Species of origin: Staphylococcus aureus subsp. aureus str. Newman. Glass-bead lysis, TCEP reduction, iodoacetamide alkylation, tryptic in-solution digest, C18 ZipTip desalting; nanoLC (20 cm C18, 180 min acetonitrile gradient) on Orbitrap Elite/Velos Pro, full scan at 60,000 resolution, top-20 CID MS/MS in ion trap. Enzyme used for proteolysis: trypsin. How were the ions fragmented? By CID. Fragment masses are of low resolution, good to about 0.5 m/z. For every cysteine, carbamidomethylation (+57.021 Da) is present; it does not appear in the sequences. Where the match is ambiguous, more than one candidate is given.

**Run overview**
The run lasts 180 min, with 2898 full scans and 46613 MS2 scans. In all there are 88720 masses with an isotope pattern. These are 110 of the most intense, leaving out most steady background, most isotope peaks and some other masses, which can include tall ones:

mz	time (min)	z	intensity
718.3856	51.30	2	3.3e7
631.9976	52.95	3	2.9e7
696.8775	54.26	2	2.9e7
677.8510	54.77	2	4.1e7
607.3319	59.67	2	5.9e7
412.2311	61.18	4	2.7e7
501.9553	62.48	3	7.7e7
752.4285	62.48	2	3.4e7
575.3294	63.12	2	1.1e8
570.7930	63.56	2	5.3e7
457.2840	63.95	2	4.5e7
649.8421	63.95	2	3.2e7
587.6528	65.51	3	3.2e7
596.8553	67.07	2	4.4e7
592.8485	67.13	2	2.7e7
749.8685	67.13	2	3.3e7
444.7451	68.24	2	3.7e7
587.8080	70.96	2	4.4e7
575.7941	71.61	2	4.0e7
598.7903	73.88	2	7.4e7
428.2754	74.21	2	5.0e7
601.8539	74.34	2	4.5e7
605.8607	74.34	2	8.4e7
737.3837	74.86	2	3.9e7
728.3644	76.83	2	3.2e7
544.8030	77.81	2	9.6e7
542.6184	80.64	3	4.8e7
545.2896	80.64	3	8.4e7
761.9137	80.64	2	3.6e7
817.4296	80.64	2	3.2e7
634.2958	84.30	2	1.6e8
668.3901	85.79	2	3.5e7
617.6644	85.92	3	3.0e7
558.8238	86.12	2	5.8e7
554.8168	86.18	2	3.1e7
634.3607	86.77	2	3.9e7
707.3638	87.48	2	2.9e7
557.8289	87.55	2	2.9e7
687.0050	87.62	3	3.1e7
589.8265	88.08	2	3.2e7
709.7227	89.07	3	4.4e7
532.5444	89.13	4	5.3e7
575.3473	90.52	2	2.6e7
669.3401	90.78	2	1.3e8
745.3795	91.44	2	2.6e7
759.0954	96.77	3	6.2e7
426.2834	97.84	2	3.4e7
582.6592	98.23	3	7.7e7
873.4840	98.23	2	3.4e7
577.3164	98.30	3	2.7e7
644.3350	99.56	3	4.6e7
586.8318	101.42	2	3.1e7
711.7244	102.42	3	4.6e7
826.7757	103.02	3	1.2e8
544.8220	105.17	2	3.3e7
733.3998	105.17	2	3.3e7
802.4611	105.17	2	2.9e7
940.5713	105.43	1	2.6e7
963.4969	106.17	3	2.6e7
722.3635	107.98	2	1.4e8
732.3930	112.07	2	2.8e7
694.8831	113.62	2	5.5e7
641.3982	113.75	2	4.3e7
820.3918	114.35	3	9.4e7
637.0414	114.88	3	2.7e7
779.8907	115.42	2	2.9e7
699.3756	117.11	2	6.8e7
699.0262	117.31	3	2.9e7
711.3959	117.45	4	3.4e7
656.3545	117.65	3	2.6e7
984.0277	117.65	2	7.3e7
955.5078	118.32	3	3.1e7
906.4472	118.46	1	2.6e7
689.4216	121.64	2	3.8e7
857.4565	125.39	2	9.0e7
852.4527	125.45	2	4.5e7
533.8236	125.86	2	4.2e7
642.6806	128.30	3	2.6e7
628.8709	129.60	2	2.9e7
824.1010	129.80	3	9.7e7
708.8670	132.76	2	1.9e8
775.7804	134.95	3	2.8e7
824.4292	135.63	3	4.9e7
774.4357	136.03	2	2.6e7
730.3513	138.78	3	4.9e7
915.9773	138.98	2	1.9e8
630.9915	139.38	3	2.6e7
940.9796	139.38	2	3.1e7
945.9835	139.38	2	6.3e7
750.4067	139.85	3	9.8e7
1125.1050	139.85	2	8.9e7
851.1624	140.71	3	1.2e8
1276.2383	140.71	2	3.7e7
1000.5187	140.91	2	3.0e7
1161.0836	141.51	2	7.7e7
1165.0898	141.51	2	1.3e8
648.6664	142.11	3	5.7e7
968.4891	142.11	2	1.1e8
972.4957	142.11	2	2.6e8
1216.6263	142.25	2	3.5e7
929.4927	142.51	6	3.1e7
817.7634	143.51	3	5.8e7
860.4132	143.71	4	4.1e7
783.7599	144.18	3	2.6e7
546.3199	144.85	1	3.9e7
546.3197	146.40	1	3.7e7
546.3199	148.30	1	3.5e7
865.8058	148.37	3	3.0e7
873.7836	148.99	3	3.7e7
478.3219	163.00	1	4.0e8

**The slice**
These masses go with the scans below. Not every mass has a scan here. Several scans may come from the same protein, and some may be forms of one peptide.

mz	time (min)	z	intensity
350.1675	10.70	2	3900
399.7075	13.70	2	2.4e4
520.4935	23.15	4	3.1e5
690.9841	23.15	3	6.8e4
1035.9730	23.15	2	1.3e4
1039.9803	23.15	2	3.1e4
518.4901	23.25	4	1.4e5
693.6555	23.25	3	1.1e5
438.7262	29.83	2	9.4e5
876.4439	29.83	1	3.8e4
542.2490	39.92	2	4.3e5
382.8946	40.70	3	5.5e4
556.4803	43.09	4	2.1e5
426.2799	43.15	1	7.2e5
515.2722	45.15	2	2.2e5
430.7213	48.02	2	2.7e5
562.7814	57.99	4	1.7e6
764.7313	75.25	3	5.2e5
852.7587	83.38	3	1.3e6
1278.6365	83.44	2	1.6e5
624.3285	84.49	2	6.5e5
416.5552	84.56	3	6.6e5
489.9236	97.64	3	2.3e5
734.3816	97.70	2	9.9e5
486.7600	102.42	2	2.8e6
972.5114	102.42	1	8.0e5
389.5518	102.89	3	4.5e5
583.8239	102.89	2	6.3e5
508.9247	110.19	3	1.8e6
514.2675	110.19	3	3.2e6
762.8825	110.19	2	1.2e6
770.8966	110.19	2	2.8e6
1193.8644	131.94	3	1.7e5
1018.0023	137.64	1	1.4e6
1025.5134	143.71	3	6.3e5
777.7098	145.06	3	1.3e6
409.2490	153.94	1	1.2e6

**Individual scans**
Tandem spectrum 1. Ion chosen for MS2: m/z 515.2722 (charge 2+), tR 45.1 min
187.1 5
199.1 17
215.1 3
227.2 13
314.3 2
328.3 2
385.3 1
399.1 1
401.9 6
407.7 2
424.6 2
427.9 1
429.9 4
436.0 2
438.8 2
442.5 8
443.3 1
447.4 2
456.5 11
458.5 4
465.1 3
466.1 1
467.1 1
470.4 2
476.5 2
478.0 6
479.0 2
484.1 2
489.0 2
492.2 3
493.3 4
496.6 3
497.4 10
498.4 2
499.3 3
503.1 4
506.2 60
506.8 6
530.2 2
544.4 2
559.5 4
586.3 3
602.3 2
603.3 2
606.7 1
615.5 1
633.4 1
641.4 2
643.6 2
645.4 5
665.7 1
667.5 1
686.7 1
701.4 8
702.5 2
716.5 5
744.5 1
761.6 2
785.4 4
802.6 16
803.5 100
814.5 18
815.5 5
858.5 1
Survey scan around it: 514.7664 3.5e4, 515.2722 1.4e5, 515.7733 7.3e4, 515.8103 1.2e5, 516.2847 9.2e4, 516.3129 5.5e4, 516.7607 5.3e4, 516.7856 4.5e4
Ion assignments: 645.4 (y(5)), 803.5 (y(7) +SA), 227.2 (b(2) +LI), 785.4 (y(7)-H2O), 199.1 (a(2)), 506.2 (p-H2O++)
Top candidate: LISATEEMK[+8.0142]
Confidence: very strong, 99%
Source protein: Serine--tRNA ligase (serS, A6QD48)

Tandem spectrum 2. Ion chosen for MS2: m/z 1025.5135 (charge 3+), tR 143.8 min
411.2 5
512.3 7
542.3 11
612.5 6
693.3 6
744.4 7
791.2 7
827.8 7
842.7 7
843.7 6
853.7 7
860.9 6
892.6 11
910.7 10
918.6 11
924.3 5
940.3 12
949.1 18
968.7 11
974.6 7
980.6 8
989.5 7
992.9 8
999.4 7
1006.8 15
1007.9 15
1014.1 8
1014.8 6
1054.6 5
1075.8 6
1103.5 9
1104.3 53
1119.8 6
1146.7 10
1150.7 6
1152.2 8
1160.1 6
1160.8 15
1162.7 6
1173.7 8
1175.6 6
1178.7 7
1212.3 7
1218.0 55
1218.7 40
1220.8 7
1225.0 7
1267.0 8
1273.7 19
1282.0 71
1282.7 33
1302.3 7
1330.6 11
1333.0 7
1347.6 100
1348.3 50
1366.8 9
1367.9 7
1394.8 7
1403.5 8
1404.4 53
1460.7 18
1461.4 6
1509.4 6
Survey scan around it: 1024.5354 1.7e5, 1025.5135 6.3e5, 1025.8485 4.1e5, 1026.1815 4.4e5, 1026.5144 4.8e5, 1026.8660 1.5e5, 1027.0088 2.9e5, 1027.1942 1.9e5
Ion assignments: 411.2 (y(3) +PER[+10.0083]), 918.6 (y(7)), 827.8 (y(13)++), 892.6 (y(14)++ +E), 949.1 (y(15)++ +L), 1104.3 (y(17)++ +YF), 1160.8 (y(18)++ +I), 1218.0 (y(19)++ +D), 1282.0 (y(20)++ +Q), 1347.6 (y(21)++ +M), 1404.4 (y(22)++ +L), 1460.7 (y(23)++ +L), 1509.4 (y(24)++ +P), 1006.8 (y(24)+++), 512.3 (b(5)), 1178.7 (b(10)), 1267.0 (b(21)-H2O++), 940.3 (y(15)-H2O++ or y(15)-NH3++), 1273.7 (b(11)-H2O or y(20)-NH3++)
Top candidate: GPLLMQDIYFLEQMSQFDR[+10.0083]EVIPER[+10.0083]
Confidence: very strong, 99%
Source protein: Catalase (katA, Q99UE2) (or a close relative)

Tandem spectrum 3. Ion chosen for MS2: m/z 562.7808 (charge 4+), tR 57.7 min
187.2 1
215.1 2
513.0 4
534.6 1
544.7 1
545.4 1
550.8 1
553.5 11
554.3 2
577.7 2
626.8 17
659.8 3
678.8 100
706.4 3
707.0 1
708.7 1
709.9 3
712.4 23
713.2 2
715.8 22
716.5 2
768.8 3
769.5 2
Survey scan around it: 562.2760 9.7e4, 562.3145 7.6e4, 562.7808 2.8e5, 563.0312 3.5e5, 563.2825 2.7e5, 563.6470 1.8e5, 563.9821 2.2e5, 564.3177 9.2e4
Ion assignments: 768.8 (y(14)++), 513.0 (y(14)+++), 577.7 (y(16)+++ +GH), 626.8 (y(17)+++ +F), 659.8 (y(18)+++ +V), 678.8 (y(19)+++ +G), 215.1 (b(2) +LT), 712.4 (b(7))
Top candidate: LTGVFGHPVSDR[+10.0083]ENSMTAGPR[+10.0083]
Confidence: weak, 45%
Next best: other (weak, 55%)
Source protein: Catalase (katA, Q99UE2) (or a close relative), if the peptide is right

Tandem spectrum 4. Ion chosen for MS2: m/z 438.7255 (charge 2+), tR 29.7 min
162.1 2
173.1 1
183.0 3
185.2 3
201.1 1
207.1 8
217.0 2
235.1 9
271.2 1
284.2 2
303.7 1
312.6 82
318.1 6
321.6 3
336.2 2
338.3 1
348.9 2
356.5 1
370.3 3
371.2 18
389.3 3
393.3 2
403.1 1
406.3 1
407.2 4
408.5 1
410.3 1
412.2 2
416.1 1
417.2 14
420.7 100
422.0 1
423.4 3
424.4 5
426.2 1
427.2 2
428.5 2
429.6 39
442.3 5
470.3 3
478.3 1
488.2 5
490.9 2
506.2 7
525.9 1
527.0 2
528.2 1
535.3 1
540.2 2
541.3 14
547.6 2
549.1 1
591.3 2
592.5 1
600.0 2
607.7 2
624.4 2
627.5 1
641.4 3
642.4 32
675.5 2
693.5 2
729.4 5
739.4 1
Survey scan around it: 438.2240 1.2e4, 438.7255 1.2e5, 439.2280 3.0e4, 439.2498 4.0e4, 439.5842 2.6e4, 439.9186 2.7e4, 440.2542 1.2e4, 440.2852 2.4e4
Ion assignments: 185.2 (y(1) +R[+10.0083]), 371.2 (y(3) +GE), 442.3 (y(4) +A), 541.3 (y(5) +V), 642.4 (y(6) +T), 729.4 (y(7) +S), 235.1 (b(2) +FS), 336.2 (b(3) +T), 506.2 (b(5) +VA), 424.4 (y(4)-H2O), 318.1 (b(3)-H2O), 417.2 (b(4)-H2O), 488.2 (b(5)-H2O), 207.1 (a(2)), 407.2 (a(4)), 429.6 (p-H2O++)
Top candidate: FSTVAGER[+10.0083]
Confidence: very strong, 99%
Source protein: Catalase (katA, Q99UE2) (or a close relative)

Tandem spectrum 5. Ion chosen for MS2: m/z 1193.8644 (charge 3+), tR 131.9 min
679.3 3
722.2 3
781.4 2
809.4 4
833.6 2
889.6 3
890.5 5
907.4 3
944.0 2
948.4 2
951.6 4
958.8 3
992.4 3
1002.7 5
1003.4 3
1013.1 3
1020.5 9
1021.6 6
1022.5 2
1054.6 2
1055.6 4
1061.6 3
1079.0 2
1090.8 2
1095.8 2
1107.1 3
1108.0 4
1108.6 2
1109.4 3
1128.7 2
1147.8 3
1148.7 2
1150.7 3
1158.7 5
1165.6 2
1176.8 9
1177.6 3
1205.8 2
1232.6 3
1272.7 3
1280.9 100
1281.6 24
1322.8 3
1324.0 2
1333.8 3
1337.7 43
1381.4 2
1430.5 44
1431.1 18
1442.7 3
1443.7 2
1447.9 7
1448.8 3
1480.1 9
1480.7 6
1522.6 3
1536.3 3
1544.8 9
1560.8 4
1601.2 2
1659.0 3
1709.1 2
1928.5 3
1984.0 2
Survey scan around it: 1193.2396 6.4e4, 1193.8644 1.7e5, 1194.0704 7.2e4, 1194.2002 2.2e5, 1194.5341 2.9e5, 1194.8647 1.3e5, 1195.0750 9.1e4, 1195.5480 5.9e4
Ion assignments: 1108.6 (y(9)), 1442.7 (y(12) +SSC), 1984.0 (y(16)), 1107.1 (y(18)++ +ND), 1280.9 (y(21)++ +PSY), 1430.5 (y(23)++ +WL), 1480.1 (y(24)++ +V), 1020.5 (b(8)), 1013.1 (b(16)++), 1443.7 (y(12) isotope)
Top candidate: TYDLEVWLPSYNDYK[+8.0142]EISSCSNCTDFQAR[+10.0083]
Confidence: weak, 45%
Next best: TYDIEVWLPSYNDYK[+8.0142]EISSCSNCTDFQAR[+10.0083] (weak, 45%)
Source protein: Serine--tRNA ligase (serS, A6QD48)

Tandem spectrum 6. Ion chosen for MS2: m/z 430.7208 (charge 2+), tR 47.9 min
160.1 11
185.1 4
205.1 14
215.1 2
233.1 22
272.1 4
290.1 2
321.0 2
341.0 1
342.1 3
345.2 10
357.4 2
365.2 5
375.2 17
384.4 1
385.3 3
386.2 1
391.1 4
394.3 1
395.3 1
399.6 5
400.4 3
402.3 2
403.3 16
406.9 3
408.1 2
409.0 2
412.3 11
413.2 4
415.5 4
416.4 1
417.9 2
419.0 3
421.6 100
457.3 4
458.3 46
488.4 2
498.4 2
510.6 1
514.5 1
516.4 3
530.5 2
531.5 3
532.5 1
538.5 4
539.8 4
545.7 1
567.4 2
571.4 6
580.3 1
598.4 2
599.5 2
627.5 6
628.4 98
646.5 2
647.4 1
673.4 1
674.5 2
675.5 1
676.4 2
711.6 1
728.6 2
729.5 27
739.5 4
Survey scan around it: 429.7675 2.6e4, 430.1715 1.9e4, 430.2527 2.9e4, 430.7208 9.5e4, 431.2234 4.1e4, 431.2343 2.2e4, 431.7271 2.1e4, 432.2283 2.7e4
Ion assignments: 185.1 (y(1) +R[+10.0083]), 345.2 (y(2) +C), 458.3 (y(3) +L), 571.4 (y(4) +I), 628.4 (y(5) +G), 729.5 (y(6) +T), 233.1 (b(2) +MT), 290.1 (b(3) +G), 403.3 (b(4) +I), 516.4 (b(5) +L), 272.1 (b(3)-H2O), 385.3 (b(4)-H2O), 205.1 (a(2)), 375.2 (a(4)), 421.6 (p-H2O++)
Top candidate: MTGILCR[+10.0083]
Confidence: very strong, 99%
Source protein: Serine--tRNA ligase (serS, A6QD48)

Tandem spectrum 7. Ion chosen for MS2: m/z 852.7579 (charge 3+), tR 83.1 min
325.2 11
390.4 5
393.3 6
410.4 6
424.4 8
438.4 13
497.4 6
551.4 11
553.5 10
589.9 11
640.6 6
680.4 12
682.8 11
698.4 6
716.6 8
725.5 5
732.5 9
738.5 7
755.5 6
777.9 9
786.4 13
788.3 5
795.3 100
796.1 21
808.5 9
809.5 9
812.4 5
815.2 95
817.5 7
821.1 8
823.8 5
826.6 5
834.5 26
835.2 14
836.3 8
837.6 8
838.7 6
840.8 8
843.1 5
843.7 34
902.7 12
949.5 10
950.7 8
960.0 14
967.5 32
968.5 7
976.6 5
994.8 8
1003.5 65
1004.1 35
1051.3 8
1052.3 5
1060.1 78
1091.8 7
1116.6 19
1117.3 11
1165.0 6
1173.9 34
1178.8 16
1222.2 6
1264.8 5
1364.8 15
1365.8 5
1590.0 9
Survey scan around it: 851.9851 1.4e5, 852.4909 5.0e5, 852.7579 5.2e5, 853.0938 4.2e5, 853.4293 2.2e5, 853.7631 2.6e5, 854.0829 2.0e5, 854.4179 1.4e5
Ion assignments: 390.4 (y(3) +VK[+8.0142]K[+8.0142]), 732.5 (y(6) +NVE), 424.4 (y(7)++ +D), 976.6 (y(8) +E), 1091.8 (y(9) +D), 1178.8 (y(10) +S), 589.9 (y(10)++), 1364.8 (y(12) +GE), 682.8 (y(12)++), 1590.0 (y(14) +PQ), 795.3 (y(14)++), 902.7 (y(16)++ +DV), 960.0 (y(17)++ +D), 640.6 (y(17)+++), 1003.5 (y(18)++ +S), 1060.1 (y(19)++ +I), 1116.6 (y(20)++ +L), 1173.9 (y(21)++ +N), 1222.2 (y(22)++ +P), 815.2 (y(22)+++), 325.2 (b(3) +IPN), 438.4 (b(4) +L), 551.4 (b(5) +I), 967.5 (b(9)), 786.4 (y(14)-H2O++), 1051.3 (y(19)-H2O++), 949.5 (b(9)-H2O), 410.4 (a(4)), 725.5 (a(7)), 968.5 (b(9) isotope), 1365.8 (y(12) isotope)
Top candidate: IPNLISDDVPQGESDEDNVEVK[+8.0142]K[+8.0142]
Confidence: very strong, 99%
Source protein: Serine--tRNA ligase (serS, A6QD48)

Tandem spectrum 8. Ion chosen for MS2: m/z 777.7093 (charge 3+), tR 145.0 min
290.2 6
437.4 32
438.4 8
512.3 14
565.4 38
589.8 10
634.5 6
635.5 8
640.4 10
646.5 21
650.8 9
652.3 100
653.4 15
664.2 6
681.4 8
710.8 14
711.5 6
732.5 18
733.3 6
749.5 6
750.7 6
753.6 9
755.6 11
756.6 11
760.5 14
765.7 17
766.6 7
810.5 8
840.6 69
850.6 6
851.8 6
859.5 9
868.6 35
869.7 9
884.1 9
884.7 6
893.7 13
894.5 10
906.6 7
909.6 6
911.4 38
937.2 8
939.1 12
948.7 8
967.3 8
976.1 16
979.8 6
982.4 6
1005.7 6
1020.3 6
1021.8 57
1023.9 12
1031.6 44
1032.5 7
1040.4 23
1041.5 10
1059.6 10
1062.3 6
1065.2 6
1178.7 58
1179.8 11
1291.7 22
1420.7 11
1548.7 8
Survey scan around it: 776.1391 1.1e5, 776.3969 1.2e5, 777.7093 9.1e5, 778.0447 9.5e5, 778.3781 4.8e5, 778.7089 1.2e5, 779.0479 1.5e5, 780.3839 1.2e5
Against scan 2, the neutral mass is about 743.41 Da lighter. The peaks in common include scan 2's b(5) and b(10). Moved by the same mass, divided by the ion's charge: that scan's y(17)++ to 732.5 (y(11)++ here), y(21)++ to 976.1 (y(15)++ here).
Ion assignments: 290.2 (y(2) +DR), 437.4 (y(3) +F), 565.4 (y(4) +Q), 652.3 (y(5) +S), 911.4 (y(7) +QM), 1040.4 (y(8) +E), 650.8 (y(10)++ +FL), 732.5 (y(11)++ +Y), 976.1 (y(15)++), 512.3 (b(5)), 640.4 (b(6) +Q), 755.6 (b(7) +D), 868.6 (b(8) +I), 1031.6 (b(9) +Y), 1178.7 (b(10) +F), 589.8 (b(10)++), 1291.7 (b(11) +L), 646.5 (b(11)++), 1420.7 (b(12) +E), 710.8 (b(12)++), 1548.7 (b(13) +Q), 840.6 (b(14)++ +M), 884.1 (b(15)++ +S), 1021.8 (b(17)++ +QF), 634.5 (y(5)-H2O), 850.6 (b(8)-H2O), 939.1 (b(16)-H2O++), 438.4 (y(3) isotope), 653.4 (y(5) isotope), 869.7 (b(8) isotope), 1041.5 (y(8) isotope), 1179.8 (b(10) isotope)
Top candidate: GPLLMQDIYFLEQMSQFDR
Confidence: very strong, 99%
Source protein: Catalase (katA, Q99UE2) (or a close relative)

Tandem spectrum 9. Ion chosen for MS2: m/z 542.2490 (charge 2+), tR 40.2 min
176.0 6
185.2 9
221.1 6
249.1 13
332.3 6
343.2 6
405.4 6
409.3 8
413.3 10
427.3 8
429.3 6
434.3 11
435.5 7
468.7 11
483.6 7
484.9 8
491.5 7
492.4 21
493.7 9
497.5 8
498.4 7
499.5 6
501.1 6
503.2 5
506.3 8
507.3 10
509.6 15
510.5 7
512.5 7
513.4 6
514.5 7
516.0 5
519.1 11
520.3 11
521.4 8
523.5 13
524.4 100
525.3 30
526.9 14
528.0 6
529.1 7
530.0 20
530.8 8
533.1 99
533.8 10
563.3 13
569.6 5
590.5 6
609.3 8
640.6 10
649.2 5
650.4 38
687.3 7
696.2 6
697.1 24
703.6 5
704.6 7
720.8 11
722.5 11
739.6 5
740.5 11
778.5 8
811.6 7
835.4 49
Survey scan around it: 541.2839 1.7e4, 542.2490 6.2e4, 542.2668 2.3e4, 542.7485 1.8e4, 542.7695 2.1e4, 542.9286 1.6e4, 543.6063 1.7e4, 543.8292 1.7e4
Ion assignments: 185.2 (y(1) +R[+10.0083]), 332.3 (y(2) +F), 492.4 (y(3) +C), 563.3 (y(4) +A), 650.4 (y(5) +S), 778.5 (y(6) +Q), 835.4 (y(7) +G), 468.7 (y(8)++ +T), 249.1 (b(2) +FT), 434.3 (b(4) +GQ), 503.2 (b(5)-H2O), 221.1 (a(2)), 533.1 (p-H2O++)
Top candidate: FTGQSACFR[+10.0083]
Confidence: very strong, 99%
Source protein: Serine--tRNA ligase (serS, A6QD48)

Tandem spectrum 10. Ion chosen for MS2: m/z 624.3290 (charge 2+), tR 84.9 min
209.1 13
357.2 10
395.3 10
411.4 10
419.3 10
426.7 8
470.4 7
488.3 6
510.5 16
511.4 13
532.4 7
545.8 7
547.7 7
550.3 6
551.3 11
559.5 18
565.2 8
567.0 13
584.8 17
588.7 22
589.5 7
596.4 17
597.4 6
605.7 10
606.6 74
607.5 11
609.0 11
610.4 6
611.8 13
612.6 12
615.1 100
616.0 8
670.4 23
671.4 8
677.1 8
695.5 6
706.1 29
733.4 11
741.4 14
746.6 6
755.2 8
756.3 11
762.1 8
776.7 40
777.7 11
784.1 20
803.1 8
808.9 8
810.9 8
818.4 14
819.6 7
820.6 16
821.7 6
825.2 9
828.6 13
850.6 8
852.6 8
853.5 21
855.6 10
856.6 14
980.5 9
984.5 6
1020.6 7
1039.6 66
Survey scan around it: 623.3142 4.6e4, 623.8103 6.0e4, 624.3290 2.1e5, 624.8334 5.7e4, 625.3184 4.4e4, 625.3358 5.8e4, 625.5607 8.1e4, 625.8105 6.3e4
Ion assignments: 853.5 (y(7)), 1039.6 (y(8) +W), 209.1 (b(2) +AH), 395.3 (b(3) +W), 510.5 (b(4) +D), 980.5 (b(8)), 615.1 (p-H2O++)
Top candidate: AHWDIVEELK[+8.0142]
Confidence: very strong, 99%
Source protein: Serine--tRNA ligase (serS, A6QD48)

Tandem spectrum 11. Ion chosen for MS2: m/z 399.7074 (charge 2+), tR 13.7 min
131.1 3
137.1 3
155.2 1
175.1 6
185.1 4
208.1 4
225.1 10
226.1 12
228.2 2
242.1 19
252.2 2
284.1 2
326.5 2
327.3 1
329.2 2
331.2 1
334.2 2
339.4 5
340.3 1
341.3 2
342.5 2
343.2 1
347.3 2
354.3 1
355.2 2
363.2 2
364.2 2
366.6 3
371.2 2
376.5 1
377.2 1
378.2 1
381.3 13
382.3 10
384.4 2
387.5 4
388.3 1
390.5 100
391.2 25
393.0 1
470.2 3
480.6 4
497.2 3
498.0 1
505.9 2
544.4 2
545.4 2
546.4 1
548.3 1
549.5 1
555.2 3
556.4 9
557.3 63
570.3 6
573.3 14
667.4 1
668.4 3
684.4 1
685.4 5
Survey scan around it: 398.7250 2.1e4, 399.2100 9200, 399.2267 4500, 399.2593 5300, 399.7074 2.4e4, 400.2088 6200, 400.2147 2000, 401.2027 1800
Ion assignments: 226.1 (y(2) +AK[+8.0142]), 470.2 (y(4) +ED), 557.3 (y(5) +S), 685.4 (y(6) +Q), 242.1 (b(2) +LQ), 573.3 (b(5) +SED), 137.1 (y(1)-H2O), 208.1 (y(2)-H2O), 668.4 (y(6)-NH3), 225.1 (b(2)-NH3), 555.2 (b(5)-H2O), 556.4 (b(5)-NH3), 390.5 (p-H2O++)
Top candidate: LQSEDAK[+8.0142]
Confidence: very strong, 99%
Source protein: Catalase (katA, Q99UE2)

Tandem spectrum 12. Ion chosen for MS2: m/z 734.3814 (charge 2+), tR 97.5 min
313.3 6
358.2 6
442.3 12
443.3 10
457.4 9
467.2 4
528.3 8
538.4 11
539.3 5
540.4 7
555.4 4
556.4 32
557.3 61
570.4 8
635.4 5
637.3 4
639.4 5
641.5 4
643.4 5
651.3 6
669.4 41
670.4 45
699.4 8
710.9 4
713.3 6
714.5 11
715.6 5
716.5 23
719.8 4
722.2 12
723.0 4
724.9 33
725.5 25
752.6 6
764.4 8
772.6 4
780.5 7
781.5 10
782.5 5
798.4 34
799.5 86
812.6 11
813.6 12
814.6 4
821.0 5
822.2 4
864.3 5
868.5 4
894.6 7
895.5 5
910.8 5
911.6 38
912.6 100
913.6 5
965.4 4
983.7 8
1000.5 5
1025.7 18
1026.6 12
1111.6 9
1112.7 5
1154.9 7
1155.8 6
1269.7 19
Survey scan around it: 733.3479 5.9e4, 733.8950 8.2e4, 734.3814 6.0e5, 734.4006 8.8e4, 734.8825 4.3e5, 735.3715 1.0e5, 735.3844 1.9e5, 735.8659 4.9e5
Ion assignments: 313.3 (y(2) +QR[+10.0083]), 442.3 (y(3) +E), 557.3 (y(4) +D), 670.4 (y(5) +L), 799.5 (y(6) +E), 912.6 (y(7) +L), 1025.7 (y(8) +I), 1269.7 (y(10) +DE), 635.4 (y(10)++), 443.3 (b(4)), 556.4 (b(5) +I), 669.4 (b(6) +L), 798.4 (b(7) +E), 911.6 (b(8) +L), 1026.6 (b(9) +D), 540.4 (y(4)-NH3), 538.4 (b(5)-H2O), 780.5 (b(7)-H2O), 528.3 (a(5)), 641.5 (a(6)), 724.9 (p-H2O++), 913.6 (y(7) isotope)
Top candidate: VVDEILELDEQR[+10.0083]
Confidence: very strong, 99%
Source protein: Serine--tRNA ligase (serS, A6QD48)

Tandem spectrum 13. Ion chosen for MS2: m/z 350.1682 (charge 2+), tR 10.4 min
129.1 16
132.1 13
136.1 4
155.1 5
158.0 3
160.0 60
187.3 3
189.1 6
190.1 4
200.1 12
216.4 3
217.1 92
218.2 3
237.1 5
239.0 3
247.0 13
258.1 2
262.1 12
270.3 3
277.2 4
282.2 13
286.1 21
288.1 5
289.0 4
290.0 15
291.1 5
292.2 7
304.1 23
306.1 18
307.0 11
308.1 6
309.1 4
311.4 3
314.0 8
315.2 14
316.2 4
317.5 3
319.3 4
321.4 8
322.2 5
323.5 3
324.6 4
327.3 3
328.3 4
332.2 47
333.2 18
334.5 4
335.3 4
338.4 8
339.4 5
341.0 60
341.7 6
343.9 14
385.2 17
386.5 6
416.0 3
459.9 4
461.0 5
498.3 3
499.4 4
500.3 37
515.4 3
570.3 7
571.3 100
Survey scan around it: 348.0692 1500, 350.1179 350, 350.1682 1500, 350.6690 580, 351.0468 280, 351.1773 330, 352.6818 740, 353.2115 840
Ion assignments: 385.2 (y(3) +AER[+10.0083]), 500.3 (y(4) +D), 571.3 (y(5) +A), 286.1 (y(5)++), 129.1 (b(2) +GA), 200.1 (b(3) +A), 315.2 (b(4) +D), 341.0 (p-H2O++)
Top candidate: GAADAER[+10.0083]
Confidence: very strong, 99%
Source protein: Catalase (katA, Q99UE2)

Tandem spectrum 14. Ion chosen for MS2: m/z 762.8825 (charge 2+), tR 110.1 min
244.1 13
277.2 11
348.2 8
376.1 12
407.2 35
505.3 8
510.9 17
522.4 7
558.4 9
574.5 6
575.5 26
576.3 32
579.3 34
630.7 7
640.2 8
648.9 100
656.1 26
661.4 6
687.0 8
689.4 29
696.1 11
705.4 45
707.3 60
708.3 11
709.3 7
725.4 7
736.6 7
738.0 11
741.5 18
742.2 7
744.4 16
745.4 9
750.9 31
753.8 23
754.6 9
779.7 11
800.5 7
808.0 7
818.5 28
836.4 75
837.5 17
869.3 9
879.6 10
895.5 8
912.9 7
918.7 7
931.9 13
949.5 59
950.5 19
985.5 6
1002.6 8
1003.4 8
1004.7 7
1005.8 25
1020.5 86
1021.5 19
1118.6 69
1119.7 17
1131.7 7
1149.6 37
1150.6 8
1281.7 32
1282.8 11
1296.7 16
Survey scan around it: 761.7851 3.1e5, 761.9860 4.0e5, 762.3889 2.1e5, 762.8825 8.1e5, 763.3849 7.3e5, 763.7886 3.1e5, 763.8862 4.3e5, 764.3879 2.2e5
Ion assignments: 244.1 (y(2) +PK), 407.2 (y(3) +Y), 522.4 (y(4) +D), 579.3 (y(5) +G), 707.3 (y(6) +K), 836.4 (y(7) +E), 949.5 (y(8) +I), 1020.5 (y(9) +A), 510.9 (y(9)++), 1149.6 (y(10) +E), 575.5 (y(10)++), 1296.7 (y(11) +F), 648.9 (y(11)++), 705.4 (y(12)++ +L), 376.1 (b(3) +DLF), 505.3 (b(4) +E), 576.3 (b(5) +A), 689.4 (b(6) +I), 818.5 (b(7) +E), 1118.6 (b(10) +KGD), 1281.7 (b(11) +Y), 1002.6 (y(9)-H2O), 1131.7 (y(10)-H2O), 558.4 (b(5)-H2O), 800.5 (b(7)-H2O), 985.5 (b(9)-H2O), 348.2 (a(3)), 661.4 (a(6)), 753.8 (p-H2O++), 708.3 (y(6) isotope), 837.5 (y(7) isotope), 950.5 (y(8) isotope), 1021.5 (y(9) isotope), 1119.7 (b(10) isotope), 1150.6 (y(10) isotope), 1282.8 (b(11) isotope)
Top candidate: DLFEAIEKGDYPK
Confidence: very strong, 99%
Source protein: Catalase (katA, Q99UE2) (or a close relative)

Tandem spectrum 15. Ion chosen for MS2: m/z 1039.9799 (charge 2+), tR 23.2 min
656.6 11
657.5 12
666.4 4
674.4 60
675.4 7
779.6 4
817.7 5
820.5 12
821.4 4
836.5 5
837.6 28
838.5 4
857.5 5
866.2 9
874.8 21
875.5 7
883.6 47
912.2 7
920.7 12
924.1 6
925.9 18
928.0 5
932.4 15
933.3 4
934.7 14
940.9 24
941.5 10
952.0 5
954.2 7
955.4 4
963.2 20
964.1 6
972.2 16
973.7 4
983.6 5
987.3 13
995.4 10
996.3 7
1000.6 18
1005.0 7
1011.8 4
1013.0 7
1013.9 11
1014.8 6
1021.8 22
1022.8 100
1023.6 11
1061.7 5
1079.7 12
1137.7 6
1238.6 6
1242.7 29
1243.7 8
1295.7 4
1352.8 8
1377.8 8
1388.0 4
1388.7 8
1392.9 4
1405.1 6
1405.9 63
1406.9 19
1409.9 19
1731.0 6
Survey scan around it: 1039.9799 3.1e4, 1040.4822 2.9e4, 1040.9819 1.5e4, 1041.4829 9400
Ion assignments: 674.4 (y(6)), 837.6 (y(7) +Y), 1000.6 (y(8) +Y), 1137.7 (y(9) +H), 1238.6 (y(10) +T), 1295.7 (y(11) +G), 1352.8 (y(12) +G), 1409.9 (y(13) +G), 883.6 (y(16)++ +NNQ), 1079.7 (b(11)), 1242.7 (b(12) +Y), 1405.9 (b(13) +Y), 1731.0 (b(16) +PNN), 866.2 (b(16)++), 934.7 (b(17)++ +H), 963.2 (b(18)++ +G), 656.6 (y(6)-H2O), 657.5 (y(6)-NH3), 820.5 (y(7)-NH3), 983.6 (y(8)-NH3), 874.8 (y(16)-H2O++), 1061.7 (b(11)-H2O), 1388.7 (b(13)-NH3), 1377.8 (a(13)), 675.4 (y(6) isotope), 821.4 (y(7)-NH3 isotope), 838.5 (y(7) isotope), 1243.7 (b(12) isotope), 1406.9 (b(13) isotope)
Top candidate: VVDNNQGGGTHYYPNNHGK[+8.0142]
Confidence: very strong, 99%
Source protein: Catalase (katA, Q99UE2) (or a close relative)

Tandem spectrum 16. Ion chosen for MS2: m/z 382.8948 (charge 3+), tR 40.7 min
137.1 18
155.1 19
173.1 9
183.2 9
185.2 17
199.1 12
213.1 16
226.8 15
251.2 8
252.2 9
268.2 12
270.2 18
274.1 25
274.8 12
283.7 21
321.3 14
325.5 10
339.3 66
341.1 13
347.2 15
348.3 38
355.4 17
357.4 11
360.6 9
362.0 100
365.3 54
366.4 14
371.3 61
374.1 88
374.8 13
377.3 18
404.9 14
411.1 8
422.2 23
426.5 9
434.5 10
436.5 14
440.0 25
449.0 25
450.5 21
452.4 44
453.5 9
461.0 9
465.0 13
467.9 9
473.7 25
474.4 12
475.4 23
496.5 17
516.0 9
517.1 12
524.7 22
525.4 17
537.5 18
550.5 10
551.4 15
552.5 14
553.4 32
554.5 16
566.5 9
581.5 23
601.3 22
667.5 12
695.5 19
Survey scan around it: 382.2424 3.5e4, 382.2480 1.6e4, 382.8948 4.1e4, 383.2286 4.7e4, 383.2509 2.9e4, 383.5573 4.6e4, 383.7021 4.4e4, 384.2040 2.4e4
Ion assignments: 155.1 (y(1) +K[+8.0142]), 268.2 (y(2) +L), 339.3 (y(3) +A), 452.4 (y(4) +I), 581.5 (y(5) +E), 449.0 (y(8)++ +VSE), 517.1 (y(9)++ +K[+8.0142]), 566.5 (b(5)), 283.7 (b(5)++), 695.5 (b(6) +E), 348.3 (b(6)++), 404.9 (b(7)++ +I), 321.3 (y(3)-H2O), 453.5 (y(4) isotope)
Top candidate: NK[+8.0142]VSEEIALK[+8.0142]
Confidence: very strong, 99%
Source protein: Serine--tRNA ligase (serS, A6QD48)

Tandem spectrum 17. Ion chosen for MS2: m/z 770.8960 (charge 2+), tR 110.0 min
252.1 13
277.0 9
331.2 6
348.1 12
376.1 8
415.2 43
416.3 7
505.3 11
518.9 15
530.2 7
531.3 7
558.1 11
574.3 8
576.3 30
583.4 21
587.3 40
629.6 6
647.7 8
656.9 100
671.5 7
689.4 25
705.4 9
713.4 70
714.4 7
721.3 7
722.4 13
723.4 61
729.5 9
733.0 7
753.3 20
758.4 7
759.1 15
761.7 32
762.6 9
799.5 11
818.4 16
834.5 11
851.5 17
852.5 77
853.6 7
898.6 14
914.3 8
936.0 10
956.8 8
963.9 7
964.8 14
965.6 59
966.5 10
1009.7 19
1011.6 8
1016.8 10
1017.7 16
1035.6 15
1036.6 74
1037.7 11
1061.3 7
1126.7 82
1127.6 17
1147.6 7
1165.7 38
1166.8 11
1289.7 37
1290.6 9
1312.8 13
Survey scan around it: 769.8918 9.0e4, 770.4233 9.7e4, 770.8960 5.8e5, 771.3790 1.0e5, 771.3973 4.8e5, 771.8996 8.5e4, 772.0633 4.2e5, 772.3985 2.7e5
Relative to scan 14, the neutral mass is about 16.03 Da heavier. Shared peaks include that scan's b(3), b(4), b(5), b(6) and b(7). Moved by the same mass, divided by the ion's charge: that scan's y(6) to 723.4, y(7) to 852.5, y(8) to 965.6, y(9) to 1036.6, y(9)++ to 518.9.
Ion assignments: 252.1 (y(2) +PK[+8.0142]), 415.2 (y(3) +Y), 530.2 (y(4) +D), 587.3 (y(5) +G), 723.4 (y(6) +K[+8.0142]), 852.5 (y(7) +E), 965.6 (y(8) +I), 1036.6 (y(9) +A), 518.9 (y(9)++), 1165.7 (y(10) +E), 583.4 (y(10)++), 1312.8 (y(11) +F), 656.9 (y(11)++), 713.4 (y(12)++ +L), 376.1 (b(3) +DLF), 505.3 (b(4) +E), 576.3 (b(5) +A), 689.4 (b(6) +I), 818.4 (b(7) +E), 1011.6 (b(9) +K[+8.0142]G), 1126.7 (b(10) +D), 1289.7 (b(11) +Y), 705.4 (y(6)-H2O), 834.5 (y(7)-H2O), 1147.6 (y(10)-H2O), 574.3 (y(10)-H2O++), 671.5 (b(6)-H2O), 348.1 (a(3)), 761.7 (p-H2O++), 416.3 (y(3) isotope), 853.6 (y(7) isotope), 966.5 (y(8) isotope), 1037.7 (y(9) isotope), 1127.6 (b(10) isotope), 1166.8 (y(10) isotope), 1290.6 (b(11) isotope)
Top candidate: DLFEAIEK[+8.0142]GDYPK[+8.0142]
Confidence: very strong, 99%
Source protein: Catalase (katA, Q99UE2) (or a close relative)

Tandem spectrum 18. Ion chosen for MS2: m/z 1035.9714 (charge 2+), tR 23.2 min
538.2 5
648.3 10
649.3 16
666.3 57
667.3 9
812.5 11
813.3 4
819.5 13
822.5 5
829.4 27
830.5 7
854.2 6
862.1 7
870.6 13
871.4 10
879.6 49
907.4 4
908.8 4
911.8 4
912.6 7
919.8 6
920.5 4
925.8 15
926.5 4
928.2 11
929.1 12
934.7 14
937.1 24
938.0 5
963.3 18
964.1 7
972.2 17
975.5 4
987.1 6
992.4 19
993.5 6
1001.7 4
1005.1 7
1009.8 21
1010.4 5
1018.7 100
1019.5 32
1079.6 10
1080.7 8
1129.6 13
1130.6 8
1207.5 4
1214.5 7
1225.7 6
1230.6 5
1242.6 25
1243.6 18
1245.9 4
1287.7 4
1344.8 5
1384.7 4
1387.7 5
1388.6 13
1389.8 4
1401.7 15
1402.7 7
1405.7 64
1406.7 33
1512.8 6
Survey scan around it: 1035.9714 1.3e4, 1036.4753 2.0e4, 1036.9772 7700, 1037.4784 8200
Against scan 15, this peptide measures about 8.02 Da lighter. Recurring here: scan 15's b(11), b(12), b(13) and b(17)++. Shifted by that mass: that scan's y(6) to 666.3, y(7) to 829.4, y(8) to 992.4, y(9) to 1129.6, y(10) to 1230.6.
Ion assignments: 666.3 (y(6)), 829.4 (y(7) +Y), 992.4 (y(8) +Y), 1129.6 (y(9) +H), 1230.6 (y(10) +T), 1287.7 (y(11) +G), 1401.7 (y(13) +GG), 822.5 (y(15)++ +NQ), 879.6 (y(16)++ +N), 937.1 (y(17)++ +D), 1079.6 (b(11)), 1242.6 (b(12) +Y), 1405.7 (b(13) +Y), 934.7 (b(17)++), 648.3 (y(6)-H2O), 649.3 (y(6)-NH3), 812.5 (y(7)-NH3), 975.5 (y(8)-NH3), 1512.8 (y(14)-NH3), 870.6 (y(16)-H2O++), 1225.7 (b(12)-NH3), 1387.7 (b(13)-H2O), 1388.6 (b(13)-NH3), 667.3 (y(6) isotope), 813.3 (y(7)-NH3 isotope), 830.5 (y(7) isotope), 993.5 (y(8) isotope), 1080.7 (b(11) isotope), 1130.6 (y(9) isotope), 1243.6 (b(12) isotope), 1389.8 (b(13)-NH3 isotope), 1402.7 (y(13) isotope), 1406.7 (b(13) isotope)
Top candidate: VVDNNQGGGTHYYPNNHGK
Confidence: very strong, 99%
Source protein: Catalase (katA, Q99UE2) (or a close relative)

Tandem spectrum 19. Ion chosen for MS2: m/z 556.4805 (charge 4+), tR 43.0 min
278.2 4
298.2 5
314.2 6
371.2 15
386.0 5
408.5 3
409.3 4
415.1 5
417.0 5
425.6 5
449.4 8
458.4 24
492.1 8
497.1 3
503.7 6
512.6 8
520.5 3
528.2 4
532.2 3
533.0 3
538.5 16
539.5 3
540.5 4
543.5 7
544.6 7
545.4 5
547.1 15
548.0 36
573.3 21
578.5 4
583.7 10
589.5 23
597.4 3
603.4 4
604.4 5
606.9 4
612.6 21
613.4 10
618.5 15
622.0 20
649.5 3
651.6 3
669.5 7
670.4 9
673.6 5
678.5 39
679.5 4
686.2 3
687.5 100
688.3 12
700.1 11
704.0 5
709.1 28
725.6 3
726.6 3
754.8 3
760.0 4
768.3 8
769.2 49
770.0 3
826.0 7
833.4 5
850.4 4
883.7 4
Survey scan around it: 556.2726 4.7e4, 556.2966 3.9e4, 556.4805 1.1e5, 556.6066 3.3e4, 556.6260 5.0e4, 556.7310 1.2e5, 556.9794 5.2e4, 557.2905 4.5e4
Ion assignments: 314.2 (y(2) +ER[+10.0083]), 371.2 (y(3) +G), 458.4 (y(4) +S), 573.3 (y(5) +D), 850.4 (y(7) +YN), 622.0 (b(11)++), 769.2 (b(13)++ +MY), 589.5 (b(15)+++ +ND), 618.5 (b(16)+++ +S), 670.4 (y(6)-NH3), 678.5 (b(12)-H2O++), 687.5 (y(6) or b(12)++)
Top candidate: HMHGFGSHTYSMYNDSGER[+10.0083]
Confidence: very strong, 99%
Source protein: Catalase (katA, Q99UE2) (or a close relative)

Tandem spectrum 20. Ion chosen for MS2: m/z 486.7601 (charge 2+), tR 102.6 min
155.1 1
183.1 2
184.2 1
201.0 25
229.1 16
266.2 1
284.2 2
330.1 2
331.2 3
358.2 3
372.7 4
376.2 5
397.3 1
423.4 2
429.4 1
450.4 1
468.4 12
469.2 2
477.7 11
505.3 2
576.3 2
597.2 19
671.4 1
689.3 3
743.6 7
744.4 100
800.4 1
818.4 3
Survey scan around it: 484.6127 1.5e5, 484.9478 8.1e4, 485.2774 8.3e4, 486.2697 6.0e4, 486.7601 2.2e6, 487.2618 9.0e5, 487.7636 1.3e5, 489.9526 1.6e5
Against scan 17, this peptide measures about 568.27 Da lighter. The peaks in common include scan 17's b(3), b(4), b(5), b(6) and b(7). Moved by the same mass: that scan's y(7) to 284.2 (y(2) here), y(8) to 397.3 (y(3) here), y(9) to 468.4 (y(4) here), y(10) to 597.2 (y(5) here), y(11) to 744.4 (y(6) here).
Ion assignments: 284.2 (y(2) +EK[+8.0142]), 397.3 (y(3) +I), 468.4 (y(4) +A), 597.2 (y(5) +E), 744.4 (y(6) +F), 372.7 (y(6)++), 229.1 (b(2) +DL), 376.2 (b(3) +F), 505.3 (b(4) +E), 576.3 (b(5) +A), 689.3 (b(6) +I), 818.4 (b(7) +E), 358.2 (b(3)-H2O), 201.0 (a(2)), 477.7 (p-H2O++), 469.2 (y(4) isotope)
Top candidate: DLFEAIEK[+8.0142]
Confidence: very strong, 99%
Source protein: Catalase (katA, Q99UE2) (or a close relative)

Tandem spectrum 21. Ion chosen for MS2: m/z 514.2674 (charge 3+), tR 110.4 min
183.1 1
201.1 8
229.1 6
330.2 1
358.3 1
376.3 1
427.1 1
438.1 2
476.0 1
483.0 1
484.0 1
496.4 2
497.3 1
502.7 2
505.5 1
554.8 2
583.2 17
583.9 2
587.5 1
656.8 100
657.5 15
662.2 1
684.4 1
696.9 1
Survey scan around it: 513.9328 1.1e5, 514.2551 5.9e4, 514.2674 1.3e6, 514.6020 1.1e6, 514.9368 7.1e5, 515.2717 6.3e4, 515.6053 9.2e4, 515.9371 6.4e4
Ion assignments: 583.2 (y(10)++), 656.8 (y(11)++ +F), 229.1 (b(2) +DL), 554.8 (b(10)-H2O++), 201.1 (a(2))
Top candidate: DLFEAIEK[+8.0142]GDYPK[+8.0142]
Confidence: very strong, 99%
Source protein: Catalase (katA, Q99UE2) (or a close relative)

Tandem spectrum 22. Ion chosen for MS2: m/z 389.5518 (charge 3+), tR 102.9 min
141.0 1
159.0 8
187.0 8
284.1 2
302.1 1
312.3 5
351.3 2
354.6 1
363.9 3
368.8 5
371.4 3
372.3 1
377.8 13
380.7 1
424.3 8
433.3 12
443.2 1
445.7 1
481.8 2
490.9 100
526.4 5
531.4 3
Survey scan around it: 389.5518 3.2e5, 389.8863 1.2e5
Ion assignments: 312.3 (y(5)++), 368.8 (y(6)++ +I), 433.3 (y(7)++ +E), 490.9 (y(8)++ +D), 187.0 (b(2) +DA), 424.3 (y(7)-H2O++), 481.8 (y(8)-H2O++), 284.1 (b(3)-H2O), 159.0 (a(2))
Top candidate: DADEILHLIK
Confidence: very strong, 99%
Source protein: UPF0358 protein NWMN_0977 (NWMN_0977, A6QFW7)

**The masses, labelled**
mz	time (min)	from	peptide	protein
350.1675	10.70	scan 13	GAADAER[+10.0083]	katA
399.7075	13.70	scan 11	LQSEDAK[+8.0142]	katA
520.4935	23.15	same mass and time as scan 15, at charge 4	VVDNNQGGGTHYYPNNHGK[+8.0142]	katA (or a close relative)
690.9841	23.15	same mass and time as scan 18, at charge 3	VVDNNQGGGTHYYPNNHGK	katA (or a close relative)
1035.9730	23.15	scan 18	VVDNNQGGGTHYYPNNHGK	katA (or a close relative)
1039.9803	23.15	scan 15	VVDNNQGGGTHYYPNNHGK[+8.0142]	katA (or a close relative)
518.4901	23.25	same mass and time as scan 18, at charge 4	VVDNNQGGGTHYYPNNHGK	katA (or a close relative)
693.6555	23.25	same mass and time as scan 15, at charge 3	VVDNNQGGGTHYYPNNHGK[+8.0142]	katA (or a close relative)
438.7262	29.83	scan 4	FSTVAGER[+10.0083]	katA (or a close relative)
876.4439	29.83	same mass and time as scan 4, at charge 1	FSTVAGER[+10.0083]	katA (or a close relative)
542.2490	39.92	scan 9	FTGQSACFR[+10.0083]	serS
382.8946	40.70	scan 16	NK[+8.0142]VSEEIALK[+8.0142]	serS
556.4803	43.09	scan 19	HMHGFGSHTYSMYNDSGER[+10.0083]	katA (or a close relative)
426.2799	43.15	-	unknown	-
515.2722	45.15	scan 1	LISATEEMK[+8.0142]	serS
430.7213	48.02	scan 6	MTGILCR[+10.0083]	serS
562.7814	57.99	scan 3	LTGVFGHPVSDR[+10.0083]ENSMTAGPR[+10.0083] (only a guess)	katA (or a close relative), if the peptide is right
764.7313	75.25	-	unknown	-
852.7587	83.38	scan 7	IPNLISDDVPQGESDEDNVEVK[+8.0142]K[+8.0142]	serS
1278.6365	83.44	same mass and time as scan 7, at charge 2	IPNLISDDVPQGESDEDNVEVK[+8.0142]K[+8.0142]	serS
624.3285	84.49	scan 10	AHWDIVEELK[+8.0142]	serS
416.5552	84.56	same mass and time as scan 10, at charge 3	AHWDIVEELK[+8.0142]	serS
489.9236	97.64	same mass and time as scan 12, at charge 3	VVDEILELDEQR[+10.0083]	serS
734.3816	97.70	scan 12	VVDEILELDEQR[+10.0083]	serS
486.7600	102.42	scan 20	DLFEAIEK[+8.0142]	katA (or a close relative)
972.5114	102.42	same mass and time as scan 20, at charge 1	DLFEAIEK[+8.0142]	katA (or a close relative)
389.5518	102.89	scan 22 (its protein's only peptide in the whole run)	DADEILHLIK	NWMN_0977 (rests on one peptide)
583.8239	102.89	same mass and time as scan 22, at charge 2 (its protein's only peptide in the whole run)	DADEILHLIK	NWMN_0977 (rests on one peptide)
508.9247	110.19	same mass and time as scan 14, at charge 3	DLFEAIEKGDYPK	katA (or a close relative)
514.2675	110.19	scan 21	DLFEAIEK[+8.0142]GDYPK[+8.0142]	katA (or a close relative)
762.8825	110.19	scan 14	DLFEAIEKGDYPK	katA (or a close relative)
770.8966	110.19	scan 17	DLFEAIEK[+8.0142]GDYPK[+8.0142]	katA (or a close relative)
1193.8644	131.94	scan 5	TYDLEVWLPSYNDYK[+8.0142]EISSCSNCTDFQAR[+10.0083] (I or L uncertain)	serS
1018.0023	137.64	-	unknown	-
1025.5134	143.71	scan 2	GPLLMQDIYFLEQMSQFDR[+10.0083]EVIPER[+10.0083]	katA (or a close relative)
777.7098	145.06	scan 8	GPLLMQDIYFLEQMSQFDR	katA (or a close relative)
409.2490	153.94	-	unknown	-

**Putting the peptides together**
- Scans 1, 5, 6, 7, 9, 10, 12 and 16: 8 peptides of Serine--tRNA ligase (serS, A6QD48). These scans cover residues 27-38, 41-49, 53-62, 97-126, 139-148, 254-262 and 334-362 of its 428 residues.
- Scans 2, 4, 8, 11, 13, 14, 15, 17, 18, 19, 20 and 21: 9 peptides of Catalase (katA, Q99UE2). These scans cover residues 29-53, 94-108, 192-210, 245-257, 378-396 and 436-442 of its 505 residues. 7 of the peptides could also come from a close relative. Scan 3 may belong here too.